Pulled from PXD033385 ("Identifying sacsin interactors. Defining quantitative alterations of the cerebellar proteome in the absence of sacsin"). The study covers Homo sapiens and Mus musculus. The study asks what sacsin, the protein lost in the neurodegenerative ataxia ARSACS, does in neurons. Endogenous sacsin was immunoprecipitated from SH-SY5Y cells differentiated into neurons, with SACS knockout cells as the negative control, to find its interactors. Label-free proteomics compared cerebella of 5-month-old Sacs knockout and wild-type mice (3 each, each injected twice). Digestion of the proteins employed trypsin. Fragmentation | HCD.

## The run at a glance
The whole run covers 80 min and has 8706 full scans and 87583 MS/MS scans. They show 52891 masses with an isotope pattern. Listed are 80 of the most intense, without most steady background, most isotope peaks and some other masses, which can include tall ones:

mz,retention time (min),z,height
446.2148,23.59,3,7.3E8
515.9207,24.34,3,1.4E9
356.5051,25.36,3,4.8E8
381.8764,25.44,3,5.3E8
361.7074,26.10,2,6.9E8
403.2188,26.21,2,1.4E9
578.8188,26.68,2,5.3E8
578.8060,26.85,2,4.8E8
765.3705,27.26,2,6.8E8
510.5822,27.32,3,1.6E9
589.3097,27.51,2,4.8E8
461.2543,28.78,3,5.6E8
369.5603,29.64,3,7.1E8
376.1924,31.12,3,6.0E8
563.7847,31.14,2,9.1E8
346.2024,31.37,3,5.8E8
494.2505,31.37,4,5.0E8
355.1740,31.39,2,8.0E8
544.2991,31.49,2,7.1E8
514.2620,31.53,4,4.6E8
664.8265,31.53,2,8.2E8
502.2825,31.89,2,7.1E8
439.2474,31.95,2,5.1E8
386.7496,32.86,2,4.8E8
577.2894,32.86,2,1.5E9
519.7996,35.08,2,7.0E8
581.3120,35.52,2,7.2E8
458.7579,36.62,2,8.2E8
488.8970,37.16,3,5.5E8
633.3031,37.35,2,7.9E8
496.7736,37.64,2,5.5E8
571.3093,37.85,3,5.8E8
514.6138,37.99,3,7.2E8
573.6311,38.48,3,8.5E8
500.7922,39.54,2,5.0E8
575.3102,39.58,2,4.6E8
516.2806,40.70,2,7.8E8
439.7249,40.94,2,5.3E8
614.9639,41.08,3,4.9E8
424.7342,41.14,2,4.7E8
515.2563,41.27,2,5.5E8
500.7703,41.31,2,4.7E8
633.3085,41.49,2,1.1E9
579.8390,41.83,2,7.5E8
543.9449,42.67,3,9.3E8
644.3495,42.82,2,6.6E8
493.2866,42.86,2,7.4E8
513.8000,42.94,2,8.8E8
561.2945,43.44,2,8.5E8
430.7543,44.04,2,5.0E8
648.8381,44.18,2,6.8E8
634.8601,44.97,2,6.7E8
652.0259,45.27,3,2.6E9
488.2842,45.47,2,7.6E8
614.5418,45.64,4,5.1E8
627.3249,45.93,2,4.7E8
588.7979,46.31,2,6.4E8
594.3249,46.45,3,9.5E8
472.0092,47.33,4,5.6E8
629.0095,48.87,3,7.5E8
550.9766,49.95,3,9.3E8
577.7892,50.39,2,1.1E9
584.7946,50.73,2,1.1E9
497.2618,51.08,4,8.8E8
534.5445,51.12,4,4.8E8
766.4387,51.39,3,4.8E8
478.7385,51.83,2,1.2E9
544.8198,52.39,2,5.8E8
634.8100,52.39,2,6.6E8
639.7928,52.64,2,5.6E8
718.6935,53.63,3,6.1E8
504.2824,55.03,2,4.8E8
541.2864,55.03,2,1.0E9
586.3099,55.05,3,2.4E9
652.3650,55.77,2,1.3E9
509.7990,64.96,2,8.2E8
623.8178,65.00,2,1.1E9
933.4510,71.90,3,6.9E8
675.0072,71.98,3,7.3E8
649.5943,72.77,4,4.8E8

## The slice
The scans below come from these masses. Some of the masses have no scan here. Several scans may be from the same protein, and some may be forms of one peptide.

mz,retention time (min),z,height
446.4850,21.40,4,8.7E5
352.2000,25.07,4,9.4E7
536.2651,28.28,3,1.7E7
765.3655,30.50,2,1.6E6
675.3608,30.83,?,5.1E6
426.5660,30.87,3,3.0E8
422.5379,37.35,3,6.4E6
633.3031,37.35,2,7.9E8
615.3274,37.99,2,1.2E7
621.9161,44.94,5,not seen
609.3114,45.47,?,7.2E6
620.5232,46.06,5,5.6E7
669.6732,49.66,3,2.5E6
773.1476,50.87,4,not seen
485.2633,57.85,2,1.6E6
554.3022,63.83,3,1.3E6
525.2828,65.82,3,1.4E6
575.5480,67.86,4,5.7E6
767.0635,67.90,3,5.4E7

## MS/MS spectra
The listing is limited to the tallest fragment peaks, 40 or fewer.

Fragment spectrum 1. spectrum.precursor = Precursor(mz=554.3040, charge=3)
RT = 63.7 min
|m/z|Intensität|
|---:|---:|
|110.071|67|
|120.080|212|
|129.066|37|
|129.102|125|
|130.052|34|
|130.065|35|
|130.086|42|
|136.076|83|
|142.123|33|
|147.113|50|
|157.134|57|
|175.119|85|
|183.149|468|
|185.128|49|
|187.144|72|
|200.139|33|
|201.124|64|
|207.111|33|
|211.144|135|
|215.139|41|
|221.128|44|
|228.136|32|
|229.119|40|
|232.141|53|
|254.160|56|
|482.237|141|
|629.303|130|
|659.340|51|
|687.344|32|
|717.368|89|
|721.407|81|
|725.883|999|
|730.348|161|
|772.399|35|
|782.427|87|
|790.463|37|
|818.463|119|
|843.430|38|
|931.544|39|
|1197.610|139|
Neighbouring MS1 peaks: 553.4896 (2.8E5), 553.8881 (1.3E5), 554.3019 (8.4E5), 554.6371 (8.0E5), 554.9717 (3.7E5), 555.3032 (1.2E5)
Rank 1: PLPRPWALTFSYGR
Reliability: 0.99
Also possible: none found
Source protein: Fructose-bisphosphate aldolase C (Aldoc, P05063)
Assigned peaks:
mz,ion
725.88,y12(2+)
183.15,a2
120.08,F immonium
730.35,y6
482.24,y4
1197.61,y10
211.14,b2
629.30,y5
818.46,b7
717.37,y12-NH3(2+)
782.43,y13(2+)
175.12,y1
136.08,Y immonium
187.14,LT-CO internal
157.13,AL-CO internal
254.16,PR internal
232.14,y2
185.13,AL internal
215.14,LT internal
931.54,b8
843.43,y7

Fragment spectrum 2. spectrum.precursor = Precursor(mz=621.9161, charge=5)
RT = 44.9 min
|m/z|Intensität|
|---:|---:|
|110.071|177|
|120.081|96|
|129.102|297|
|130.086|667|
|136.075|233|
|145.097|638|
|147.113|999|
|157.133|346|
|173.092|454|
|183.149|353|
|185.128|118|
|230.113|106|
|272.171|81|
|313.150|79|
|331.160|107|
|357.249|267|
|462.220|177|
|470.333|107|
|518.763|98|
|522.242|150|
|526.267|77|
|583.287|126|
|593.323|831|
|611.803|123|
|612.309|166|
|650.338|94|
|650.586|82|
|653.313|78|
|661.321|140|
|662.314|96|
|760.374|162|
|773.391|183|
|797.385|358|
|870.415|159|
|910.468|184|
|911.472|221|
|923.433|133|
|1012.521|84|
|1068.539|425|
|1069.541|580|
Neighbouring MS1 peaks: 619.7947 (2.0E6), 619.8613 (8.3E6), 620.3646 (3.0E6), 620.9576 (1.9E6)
Rank 1: ALSDHHVYLEGTLLKPNM(+15.99)VTPGHAC(+47.98)PIK
Reliability: 0.35
Also possible: none of these - 0.65
Source protein: Fructose-bisphosphate aldolase C (Aldoc, P05063), if the peptide is right
Assigned peaks:
mz,ion
147.11,y1
130.09,y1-NH3
157.13,a2
129.10,y1-H2O
357.25,y3
136.08,Y immonium
110.07,H immonium
462.22,b8(2+)
612.31,b11(2+)+i
760.37,b7
870.42,y8
923.43,b8
583.29,b10(2+)
611.80,b11(2+)
185.13,b2
331.16,b6(2+)
518.76,b9(2+)
662.31,b12(2+)
653.31,b12-H2O(2+)

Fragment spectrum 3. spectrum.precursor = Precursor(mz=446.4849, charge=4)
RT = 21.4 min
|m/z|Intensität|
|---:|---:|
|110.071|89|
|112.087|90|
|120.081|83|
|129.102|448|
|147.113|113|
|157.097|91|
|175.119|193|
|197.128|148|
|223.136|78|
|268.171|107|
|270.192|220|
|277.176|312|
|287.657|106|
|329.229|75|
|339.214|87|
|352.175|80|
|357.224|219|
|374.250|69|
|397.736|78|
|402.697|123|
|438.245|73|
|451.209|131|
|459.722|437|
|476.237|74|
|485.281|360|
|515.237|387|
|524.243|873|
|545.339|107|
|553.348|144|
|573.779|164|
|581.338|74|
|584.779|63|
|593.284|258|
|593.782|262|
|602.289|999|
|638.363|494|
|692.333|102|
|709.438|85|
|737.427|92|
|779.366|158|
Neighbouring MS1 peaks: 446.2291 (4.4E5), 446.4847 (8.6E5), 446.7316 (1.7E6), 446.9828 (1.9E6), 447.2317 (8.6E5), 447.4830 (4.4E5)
Rank 1: no confident match

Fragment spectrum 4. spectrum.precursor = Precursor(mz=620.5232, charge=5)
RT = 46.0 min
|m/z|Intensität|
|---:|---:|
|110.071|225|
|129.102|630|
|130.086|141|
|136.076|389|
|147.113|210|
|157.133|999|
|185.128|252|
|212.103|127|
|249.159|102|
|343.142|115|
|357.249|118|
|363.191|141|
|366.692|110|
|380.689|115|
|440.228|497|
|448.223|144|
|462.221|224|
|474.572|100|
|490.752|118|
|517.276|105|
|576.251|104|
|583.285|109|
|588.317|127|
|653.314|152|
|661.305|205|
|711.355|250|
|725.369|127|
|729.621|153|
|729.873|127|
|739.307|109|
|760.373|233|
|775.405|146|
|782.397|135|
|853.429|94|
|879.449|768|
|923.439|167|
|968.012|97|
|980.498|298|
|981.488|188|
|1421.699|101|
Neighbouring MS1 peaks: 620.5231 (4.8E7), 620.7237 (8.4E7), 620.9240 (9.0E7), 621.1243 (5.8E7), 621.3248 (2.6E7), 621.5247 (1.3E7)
Rank 1: ALSDHHVYLEGTLLKPNMVTPGHAC(+57.02)PIK
Reliability: 0.99
Also possible: none found
Source protein: Fructose-bisphosphate aldolase C (Aldoc, P05063)
Assigned peaks:
mz,ion
157.13,a2
879.45,y8
129.10,y1-H2O
440.23,y8(2+)
136.08,Y immonium
980.50,y9
185.13,b2
711.36,y13(2+)
760.37,b7
110.07,H immonium
462.22,b8(2+)
147.11,y1
661.31,b6
923.44,b8
653.31,b12-H2O(2+)
775.41,b14(2+)
363.19,y6(2+)
130.09,y1-NH3
782.40,y7
588.32,y5
725.37,y6
212.10,PN internal
490.75,y9(2+)
357.25,y3
343.14,PNM internal
380.69,b7(2+)
583.29,b10(2+)
517.28,y4
1421.70,y13
474.57,y13(3+)

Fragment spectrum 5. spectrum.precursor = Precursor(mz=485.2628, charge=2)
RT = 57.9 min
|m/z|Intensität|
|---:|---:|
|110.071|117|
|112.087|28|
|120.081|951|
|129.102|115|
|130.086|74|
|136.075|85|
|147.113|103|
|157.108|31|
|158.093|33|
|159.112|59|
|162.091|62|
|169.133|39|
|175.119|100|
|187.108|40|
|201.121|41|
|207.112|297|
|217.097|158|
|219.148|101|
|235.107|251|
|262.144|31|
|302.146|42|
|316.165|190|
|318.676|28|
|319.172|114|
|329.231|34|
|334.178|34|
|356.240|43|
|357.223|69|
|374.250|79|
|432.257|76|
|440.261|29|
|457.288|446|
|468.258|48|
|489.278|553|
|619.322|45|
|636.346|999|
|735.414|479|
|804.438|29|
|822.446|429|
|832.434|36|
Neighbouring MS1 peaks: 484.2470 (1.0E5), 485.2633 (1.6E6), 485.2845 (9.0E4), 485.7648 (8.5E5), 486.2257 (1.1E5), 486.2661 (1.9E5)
Rank 1: FSVFGLGSR
Reliability: 0.99
Also possible: none found
Source protein: Nitric oxide synthase 1 (Nos1, Q9Z0J4)
Assigned peaks:
mz,ion
636.35,y6
120.08,F immonium
489.28,y5
735.41,y7
822.45,y8
207.11,a2
235.11,b2
316.17,b3-H2O
217.10,b2-H2O
319.17,y3
175.12,y1
432.26,y4
159.11,SV-CO internal
619.32,y6-NH3
302.15,y3-NH3
187.11,SV internal
334.18,b3
158.09,y1-NH3
157.11,y1-H2O
804.44,y8-H2O
318.68,y6(2+)
112.09,R-NH3 immonium

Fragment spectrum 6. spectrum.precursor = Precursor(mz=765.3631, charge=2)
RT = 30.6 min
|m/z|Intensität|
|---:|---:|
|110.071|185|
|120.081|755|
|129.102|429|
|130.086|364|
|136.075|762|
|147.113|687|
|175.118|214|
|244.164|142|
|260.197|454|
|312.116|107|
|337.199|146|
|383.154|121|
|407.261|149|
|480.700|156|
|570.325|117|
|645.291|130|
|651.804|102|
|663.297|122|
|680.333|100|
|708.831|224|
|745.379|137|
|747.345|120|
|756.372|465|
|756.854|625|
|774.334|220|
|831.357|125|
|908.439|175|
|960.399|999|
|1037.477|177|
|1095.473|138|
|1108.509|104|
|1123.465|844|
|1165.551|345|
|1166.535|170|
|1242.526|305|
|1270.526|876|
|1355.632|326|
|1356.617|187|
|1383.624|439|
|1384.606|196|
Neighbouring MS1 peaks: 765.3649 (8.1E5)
Rank 1: RSNTGEEGEYFLK
Reliability: 0.99
Also possible: none found
Source protein: RNA-binding protein Nova-2 (Nova2, A0A1W2P872)
Assigned peaks:
mz,ion
960.40,b9
1270.53,b11
1123.47,b10
136.08,Y immonium
120.08,F immonium
147.11,y1
756.85,parent-NH3(2+)
756.37,parent-H2O(2+)
260.20,y2
1383.62,b12
129.10,y1-H2O
130.09,y1-NH3
1355.63,y12-H2O
1242.53,a11
774.33,b7
1356.62,y12-NH3
480.70,b9(2+)
407.26,y3
1095.47,a10
645.29,b6
831.36,b8
570.33,y4

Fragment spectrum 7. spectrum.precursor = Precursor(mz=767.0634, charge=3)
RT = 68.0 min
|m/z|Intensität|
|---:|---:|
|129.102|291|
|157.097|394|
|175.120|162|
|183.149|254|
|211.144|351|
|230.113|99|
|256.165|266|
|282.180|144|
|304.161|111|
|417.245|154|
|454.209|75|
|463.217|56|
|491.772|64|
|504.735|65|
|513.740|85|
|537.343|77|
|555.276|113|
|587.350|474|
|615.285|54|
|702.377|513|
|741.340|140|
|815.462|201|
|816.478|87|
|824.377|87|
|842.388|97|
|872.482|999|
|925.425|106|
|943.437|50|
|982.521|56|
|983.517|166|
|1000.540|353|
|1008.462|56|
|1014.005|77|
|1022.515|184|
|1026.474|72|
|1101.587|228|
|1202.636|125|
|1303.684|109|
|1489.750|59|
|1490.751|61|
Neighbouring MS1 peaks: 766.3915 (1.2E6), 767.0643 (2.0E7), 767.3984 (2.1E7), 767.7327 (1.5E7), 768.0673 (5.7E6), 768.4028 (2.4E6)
Rank 1: GVVPLAGTDGETTTQGLDGLLER
Reliability: 0.99
Also possible: none found
Source protein: Fructose-bisphosphate aldolase C (Aldoc, P05063)
Assigned peaks:
mz,ion
872.48,y8
702.38,y6
587.35,y5
157.10,b2
1000.54,y9
211.14,PL internal
129.10,a2
256.17,b3
183.15,PL-CO internal
1101.59,y10
815.46,y7
1022.52,y20(2+)
983.52,y9-NH3
175.12,y1
417.25,y3
282.18,PLA internal
1202.64,y11
555.28,PLAGTD internal
304.16,y2
1303.68,y12
230.11,TQ internal
537.34,b6
1014.01,y20-NH3(2+)
491.77,y9-H2O(2+)
1490.75,y14+i
1489.75,y14

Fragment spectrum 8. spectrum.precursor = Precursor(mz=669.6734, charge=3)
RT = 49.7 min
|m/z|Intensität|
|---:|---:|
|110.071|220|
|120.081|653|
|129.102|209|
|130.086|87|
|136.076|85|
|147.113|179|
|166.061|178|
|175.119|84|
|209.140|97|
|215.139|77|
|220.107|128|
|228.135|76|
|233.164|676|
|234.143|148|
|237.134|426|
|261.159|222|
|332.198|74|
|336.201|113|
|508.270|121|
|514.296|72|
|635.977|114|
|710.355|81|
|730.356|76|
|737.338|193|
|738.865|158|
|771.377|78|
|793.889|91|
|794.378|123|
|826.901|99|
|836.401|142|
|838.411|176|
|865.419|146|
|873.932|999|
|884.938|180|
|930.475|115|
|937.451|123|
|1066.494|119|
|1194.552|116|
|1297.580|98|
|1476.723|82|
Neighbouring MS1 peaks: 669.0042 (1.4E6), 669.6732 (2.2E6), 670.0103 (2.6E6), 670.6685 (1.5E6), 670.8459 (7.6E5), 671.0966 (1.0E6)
Rank 1: FIAAQGPKQETVNDFWR
Reliability: 0.99
Also possible: none found
Source protein: Receptor-type tyrosine-protein phosphatase epsilon (Ptpre, P49446)
Assigned peaks:
mz,ion
873.93,y15(2+)
233.16,a2
120.08,F immonium
261.16,b2
737.34,y5
838.41,y14(2+)
738.87,y12(2+)
865.42,y15-NH3(2+)
836.40,y6
794.38,y13-NH3(2+)
937.45,y7
508.27,y3
1066.49,y8
1194.55,y9
930.48,y16(2+)
793.89,y13-H2O(2+)
175.12,y1
1476.72,y12
710.36,y11(2+)
730.36,y12-NH3(2+)
332.20,b3

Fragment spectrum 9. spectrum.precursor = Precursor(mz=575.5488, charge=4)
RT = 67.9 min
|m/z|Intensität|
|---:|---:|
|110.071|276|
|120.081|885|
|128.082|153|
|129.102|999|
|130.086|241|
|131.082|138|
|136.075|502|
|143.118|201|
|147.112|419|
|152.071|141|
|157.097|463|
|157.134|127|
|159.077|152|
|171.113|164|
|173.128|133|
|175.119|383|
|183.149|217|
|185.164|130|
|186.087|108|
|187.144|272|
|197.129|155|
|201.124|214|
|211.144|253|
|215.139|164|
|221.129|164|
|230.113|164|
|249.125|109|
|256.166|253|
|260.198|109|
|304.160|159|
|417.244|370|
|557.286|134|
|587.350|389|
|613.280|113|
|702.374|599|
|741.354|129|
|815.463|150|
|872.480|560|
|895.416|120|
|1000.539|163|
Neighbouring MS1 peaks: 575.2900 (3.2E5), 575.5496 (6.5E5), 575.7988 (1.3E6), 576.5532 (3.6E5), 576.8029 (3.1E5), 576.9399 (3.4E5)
The same neutral mass as scan 7, at another charge and at about the same time. Shared peaks include scan 7's y1, y2, y3, y5, y6, y7, y8 and y9.
Rank 1: GVVPLAGTDGETTTQGLDGLLER
Reliability: 0.90
Also possible: none found
Source protein: Fructose-bisphosphate aldolase C (Aldoc, P05063)
Assigned peaks:
mz,ion
129.10,a2
702.37,y6
872.48,y8
157.10,b2
587.35,y5
175.12,y1
417.24,y3
256.17,b3
211.14,PL internal
183.15,PL-CO internal
143.12,GL-CO internal
171.11,GL internal
230.11,TQ internal
1000.54,y9
304.16,y2
197.13,VP internal
159.08,GT internal
815.46,y7
131.08,GT-CO internal
186.09,QG internal

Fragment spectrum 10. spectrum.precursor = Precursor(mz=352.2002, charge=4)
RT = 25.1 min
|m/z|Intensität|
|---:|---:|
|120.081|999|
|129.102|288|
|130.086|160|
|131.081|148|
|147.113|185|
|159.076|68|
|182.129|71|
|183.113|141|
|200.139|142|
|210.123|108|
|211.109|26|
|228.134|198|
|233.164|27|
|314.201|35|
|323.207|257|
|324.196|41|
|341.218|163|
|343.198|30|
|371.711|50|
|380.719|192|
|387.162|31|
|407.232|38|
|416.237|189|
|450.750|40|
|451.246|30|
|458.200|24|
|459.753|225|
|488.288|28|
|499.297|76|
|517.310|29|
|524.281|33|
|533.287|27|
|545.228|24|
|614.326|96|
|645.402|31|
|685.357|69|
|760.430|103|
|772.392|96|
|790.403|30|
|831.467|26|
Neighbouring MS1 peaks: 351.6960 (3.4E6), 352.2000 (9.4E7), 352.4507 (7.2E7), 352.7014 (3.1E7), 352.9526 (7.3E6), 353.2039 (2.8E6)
Rank 1: QVLFSADDRVKK
Reliability: 0.99
Also possible: none found
Source protein: Fructose-bisphosphate aldolase C (Aldoc, P05063)
Assigned peaks:
mz,ion
120.08,F immonium
129.10,y1-H2O
323.21,y5(2+)
459.75,y8(2+)
228.13,b2
380.72,y6(2+)
416.24,y7(2+)
147.11,y1
341.22,b3
130.09,y1-NH3
131.08,SA-CO internal
200.14,a2
210.12,b2-H2O
760.43,y6
499.30,DRVK internal
159.08,SA internal
371.71,y6-H2O(2+)
324.20,b3-NH3
450.75,y8-H2O(2+)
407.23,y7-H2O(2+)
314.20,y5-H2O(2+)
524.28,y9-H2O(2+)
387.16,DDR internal
645.40,y5
488.29,b4
533.29,y9(2+)
211.11,b2-NH3
831.47,y7
458.20,ADDR internal

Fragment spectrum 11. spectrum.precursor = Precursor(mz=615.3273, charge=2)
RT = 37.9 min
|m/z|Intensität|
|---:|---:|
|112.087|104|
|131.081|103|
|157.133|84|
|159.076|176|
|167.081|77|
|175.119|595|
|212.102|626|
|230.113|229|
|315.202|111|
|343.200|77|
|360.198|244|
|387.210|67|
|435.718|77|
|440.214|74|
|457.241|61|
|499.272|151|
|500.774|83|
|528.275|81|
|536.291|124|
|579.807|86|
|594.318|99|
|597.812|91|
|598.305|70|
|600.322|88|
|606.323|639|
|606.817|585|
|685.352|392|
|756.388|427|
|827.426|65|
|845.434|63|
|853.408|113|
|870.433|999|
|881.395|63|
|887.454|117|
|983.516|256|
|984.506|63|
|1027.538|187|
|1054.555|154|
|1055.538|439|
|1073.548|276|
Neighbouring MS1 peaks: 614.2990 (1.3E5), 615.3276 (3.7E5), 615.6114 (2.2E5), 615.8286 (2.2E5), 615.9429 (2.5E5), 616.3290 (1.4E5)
Rank 1: ASALNAWRGQR
Reliability: 0.99
Also possible: none found
Source protein: Fructose-bisphosphate aldolase C (Aldoc, P05063)
Assigned peaks:
mz,ion
870.43,y7-NH3
606.32,parent-H2O(2+)
212.10,b3-H2O
175.12,y1
606.82,parent-NH3(2+)
1055.54,b10
756.39,y6-NH3
685.35,y5-NH3
983.52,y8-NH3
360.20,y3
230.11,b3
1027.54,a10
159.08,b2
1054.56,y9-NH3
499.27,y4-NH3
536.29,y9(2+)
887.45,y7
315.20,a4
112.09,R-NH3 immonium
131.08,a2
579.81,y10(2+)
500.77,y8(2+)
528.28,b6
435.72,y7-NH3(2+)
343.20,b4
440.21,b5-NH3
387.21,y6(2+)
457.24,b5

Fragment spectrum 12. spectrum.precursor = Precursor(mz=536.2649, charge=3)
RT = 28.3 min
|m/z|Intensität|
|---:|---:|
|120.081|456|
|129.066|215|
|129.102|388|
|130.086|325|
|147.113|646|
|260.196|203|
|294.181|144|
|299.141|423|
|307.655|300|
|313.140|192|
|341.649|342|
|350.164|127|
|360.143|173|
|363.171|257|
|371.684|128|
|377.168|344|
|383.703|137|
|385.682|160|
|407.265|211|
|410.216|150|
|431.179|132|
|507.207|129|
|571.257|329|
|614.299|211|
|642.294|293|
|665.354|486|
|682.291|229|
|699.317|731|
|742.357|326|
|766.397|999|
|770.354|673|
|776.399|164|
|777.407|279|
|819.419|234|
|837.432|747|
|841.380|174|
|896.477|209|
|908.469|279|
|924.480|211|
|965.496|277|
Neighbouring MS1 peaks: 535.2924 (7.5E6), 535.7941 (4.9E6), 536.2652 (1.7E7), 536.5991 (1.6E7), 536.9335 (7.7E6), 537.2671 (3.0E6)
Rank 1: GQRDNAGAATEEFIK
Reliability: 0.99
Also possible: none found
Source protein: Fructose-bisphosphate aldolase C (Aldoc, P05063)
Assigned peaks:
mz,ion
766.40,y6
837.43,y7
699.32,b7
770.35,b8
147.11,y1
665.35,y5
120.08,F immonium
129.10,y1-H2O
377.17,b8-NH3(2+)
341.65,b7-NH3(2+)
571.26,b5
742.36,a8
130.09,y1-NH3
642.29,b6
908.47,y8
965.50,y9
819.42,y7-H2O
682.29,b7-NH3
129.07,AG internal
614.30,a6
407.27,y3
260.20,y2
313.14,b6-NH3(2+)
841.38,b9
385.68,b8(2+)
410.22,y7-H2O(2+)
383.70,y6(2+)
431.18,ATEE internal
507.21,TEEF internal
350.16,b7(2+)

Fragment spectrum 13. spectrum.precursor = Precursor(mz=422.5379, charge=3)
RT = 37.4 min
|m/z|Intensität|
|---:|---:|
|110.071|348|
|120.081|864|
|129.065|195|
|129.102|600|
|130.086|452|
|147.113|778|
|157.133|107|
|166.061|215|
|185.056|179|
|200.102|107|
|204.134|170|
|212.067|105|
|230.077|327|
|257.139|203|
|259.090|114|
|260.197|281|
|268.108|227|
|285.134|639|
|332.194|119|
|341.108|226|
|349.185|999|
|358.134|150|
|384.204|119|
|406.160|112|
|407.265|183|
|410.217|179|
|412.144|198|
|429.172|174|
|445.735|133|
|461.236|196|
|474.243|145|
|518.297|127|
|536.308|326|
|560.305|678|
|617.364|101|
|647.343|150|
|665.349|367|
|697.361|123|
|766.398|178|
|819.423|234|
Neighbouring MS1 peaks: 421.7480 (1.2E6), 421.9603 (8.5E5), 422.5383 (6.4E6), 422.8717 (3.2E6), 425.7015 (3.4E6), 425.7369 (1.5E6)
Against scan 12, this peptide measures about 341.18 Da lighter. Shared peaks include that scan's y1, y2, y3, y5 and y6. Moved by the same mass: that scan's b5 to 230.08 (b2 here), b7 to 358.13 (b4 here), b8 to 429.17 (b5 here).
Rank 1: DNAGAATEEFIK
Reliability: 0.99
Also possible: none found
Source protein: Fructose-bisphosphate aldolase C (Aldoc, P05063)
Assigned peaks:
mz,ion
120.08,F immonium
147.11,y1
129.10,y1-H2O
130.09,y1-NH3
665.35,y5
230.08,b2
536.31,y4
260.20,y2
819.42,y7-H2O
341.11,b4-NH3
412.14,b5-NH3
129.07,AG internal
407.27,y3
410.22,y7-H2O(2+)
766.40,y6
429.17,b5
204.13,y3(2+)
358.13,b4
647.34,y5-H2O
474.24,y9-H2O(2+)
445.74,y8-H2O(2+)
518.30,y4-H2O
259.09,EE internal
406.16,EEF internal
200.10,AGA internal
212.07,b2-H2O

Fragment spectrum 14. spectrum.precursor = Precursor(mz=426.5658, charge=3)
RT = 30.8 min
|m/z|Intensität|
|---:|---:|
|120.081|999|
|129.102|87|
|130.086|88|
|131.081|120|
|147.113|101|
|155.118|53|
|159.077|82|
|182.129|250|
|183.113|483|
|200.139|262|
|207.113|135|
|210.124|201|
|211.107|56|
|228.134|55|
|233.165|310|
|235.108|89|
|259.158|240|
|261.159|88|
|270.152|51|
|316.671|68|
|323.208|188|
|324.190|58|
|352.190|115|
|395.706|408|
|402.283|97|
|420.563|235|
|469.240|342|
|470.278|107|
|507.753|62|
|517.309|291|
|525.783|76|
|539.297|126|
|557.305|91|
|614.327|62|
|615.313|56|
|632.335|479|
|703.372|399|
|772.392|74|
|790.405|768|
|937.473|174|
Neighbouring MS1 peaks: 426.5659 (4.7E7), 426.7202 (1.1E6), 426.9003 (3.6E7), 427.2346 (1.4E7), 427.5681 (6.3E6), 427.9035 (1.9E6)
Against scan 10, this peptide measures about 128.10 Da lighter. Recurring here: that scan's b2 and y1. Moved by the same mass, divided by the ion's charge: scan 10's y5 to 517.31 (y4 here), y5(2+) to 259.16 (y4(2+) here), y6 to 632.34 (y5 here), y6(2+) to 316.67 (y5(2+) here), y7 to 703.37 (y6 here).
Rank 1: QVLFSADDRVK
Reliability: 0.99
Also possible: none found
Source protein: Fructose-bisphosphate aldolase C (Aldoc, P05063)
Assigned peaks:
mz,ion
120.08,F immonium
790.41,y7
632.34,y5
395.71,y7(2+)
703.37,y6
469.24,y8(2+)
233.17,LF-CO internal
517.31,y4
200.14,a2
259.16,y4(2+)
420.56,parent-H2O(3+)
210.12,b2-H2O
323.21,b3-H2O
937.47,y8
207.11,FS-CO internal
131.08,SA-CO internal
352.19,y6(2+)
470.28,b4-H2O
147.11,y1
402.28,y3
557.31,b5-H2O
235.11,FS internal
130.09,y1-NH3
261.16,LF internal
129.10,y1-H2O
159.08,SA internal
525.78,y9(2+)
772.39,y7-H2O
316.67,y5(2+)
614.33,y5-H2O
507.75,b9-H2O(2+)
324.19,b3-NH3
615.31,y5-NH3
211.11,b2-NH3
228.13,b2

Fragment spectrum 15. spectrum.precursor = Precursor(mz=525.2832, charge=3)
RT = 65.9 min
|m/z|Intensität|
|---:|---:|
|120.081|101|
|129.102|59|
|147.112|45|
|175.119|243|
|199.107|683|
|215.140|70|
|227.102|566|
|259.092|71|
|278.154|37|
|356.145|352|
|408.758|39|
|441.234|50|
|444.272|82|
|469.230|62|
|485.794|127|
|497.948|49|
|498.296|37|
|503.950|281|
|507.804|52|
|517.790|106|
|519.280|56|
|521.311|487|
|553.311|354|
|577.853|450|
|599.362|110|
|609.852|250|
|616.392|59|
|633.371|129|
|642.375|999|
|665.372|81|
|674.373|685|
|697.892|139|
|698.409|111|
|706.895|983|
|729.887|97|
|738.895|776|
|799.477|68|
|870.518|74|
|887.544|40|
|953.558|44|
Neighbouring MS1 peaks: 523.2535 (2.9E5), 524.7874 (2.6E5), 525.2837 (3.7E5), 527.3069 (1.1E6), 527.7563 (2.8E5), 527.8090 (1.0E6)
Rank 1: PEEIAM(+15.99)ATVTALRR
Reliability: 0.99
Also possible: none found
Source protein: Fructose-bisphosphate aldolase C (Aldoc, P05063)
Assigned peaks:
mz,ion
642.38,y12-CH4SO(2+)
706.90,y13-CH4SO(2+)
738.90,y13(2+)
674.37,y12(2+)
199.11,a2
227.10,b2
521.31,y10-CH4SO(2+)
577.85,y11-CH4SO(2+)
553.31,y10(2+)
356.15,b3
503.95,parent-CH4SO(3+)
609.85,y11(2+)
175.12,y1
485.79,y9-CH4SO(2+)
599.36,y5-NH3
517.79,y9(2+)
729.89,y13-H2O(2+)
444.27,y8(2+)
665.37,y12-H2O(2+)
870.52,y8-NH3
259.09,EE internal
799.48,y7-NH3
469.23,b4
616.39,y5
519.28,parent-H2O(3+)
441.23,a4
887.54,y8
408.76,y7(2+)

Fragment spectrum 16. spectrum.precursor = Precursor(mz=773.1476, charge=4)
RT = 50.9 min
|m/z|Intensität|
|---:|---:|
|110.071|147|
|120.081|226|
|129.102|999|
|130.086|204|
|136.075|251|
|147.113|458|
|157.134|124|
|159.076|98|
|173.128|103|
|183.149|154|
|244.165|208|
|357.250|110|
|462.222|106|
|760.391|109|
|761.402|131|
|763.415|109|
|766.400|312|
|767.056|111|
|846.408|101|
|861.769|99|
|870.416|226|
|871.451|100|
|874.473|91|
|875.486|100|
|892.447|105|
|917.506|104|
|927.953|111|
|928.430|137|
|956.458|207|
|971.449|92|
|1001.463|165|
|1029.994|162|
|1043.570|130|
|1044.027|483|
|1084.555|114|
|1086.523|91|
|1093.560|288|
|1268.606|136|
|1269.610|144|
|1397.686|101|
Rank 1: ALSDHHVYLEGTLLKPNMVTPGHAC(+47.98)PIK
Reliability: 0.35
Also possible: none of these - 0.65
Source protein: Fructose-bisphosphate aldolase C (Aldoc, P05063), if the peptide is right
Assigned peaks:
mz,ion
129.10,y1-H2O
147.11,y1
766.40,b14-H2O(2+)
136.08,Y immonium
870.42,y8
244.17,a3
130.09,y1-NH3
110.07,H immonium
157.13,a2
357.25,y3
462.22,b8(2+)

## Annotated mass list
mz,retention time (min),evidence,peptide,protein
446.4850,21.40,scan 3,not assigned,-
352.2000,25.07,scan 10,QVLFSADDRVKK,Aldoc
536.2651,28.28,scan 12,GQRDNAGAATEEFIK,Aldoc
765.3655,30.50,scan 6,RSNTGEEGEYFLK,Nova2
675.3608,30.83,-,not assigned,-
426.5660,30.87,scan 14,QVLFSADDRVK,Aldoc
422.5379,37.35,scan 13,DNAGAATEEFIK,Aldoc
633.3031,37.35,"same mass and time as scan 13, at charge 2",DNAGAATEEFIK,Aldoc
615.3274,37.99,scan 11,ASALNAWRGQR,Aldoc
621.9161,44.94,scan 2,ALSDHHVYLEGTLLKPNM(+15.99)VTPGHAC(+47.98)PIK (only a guess),"Aldoc, if the peptide is right"
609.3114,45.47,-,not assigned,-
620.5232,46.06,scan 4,ALSDHHVYLEGTLLKPNMVTPGHAC(+57.02)PIK,Aldoc
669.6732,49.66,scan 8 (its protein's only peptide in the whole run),FIAAQGPKQETVNDFWR,Ptpre (rests on one peptide)
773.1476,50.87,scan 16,ALSDHHVYLEGTLLKPNMVTPGHAC(+47.98)PIK (only a guess),"Aldoc, if the peptide is right"
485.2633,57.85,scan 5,FSVFGLGSR,Nos1
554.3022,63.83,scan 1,PLPRPWALTFSYGR,Aldoc
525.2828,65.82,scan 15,PEEIAM(+15.99)ATVTALRR,Aldoc
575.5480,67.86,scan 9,GVVPLAGTDGETTTQGLDGLLER,Aldoc
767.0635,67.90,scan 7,GVVPLAGTDGETTTQGLDGLLER,Aldoc

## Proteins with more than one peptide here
- Scans 1, 4, 7, 9, 10, 11, 12, 13, 14 and 15: 9 peptides of Fructose-bisphosphate aldolase C (Aldoc, P05063). These scans cover residues 61-72, 112-134, 216-243, 246-259, 291-304 and 308-330 of its 363 residues. Scans 2 and 16 may belong here too.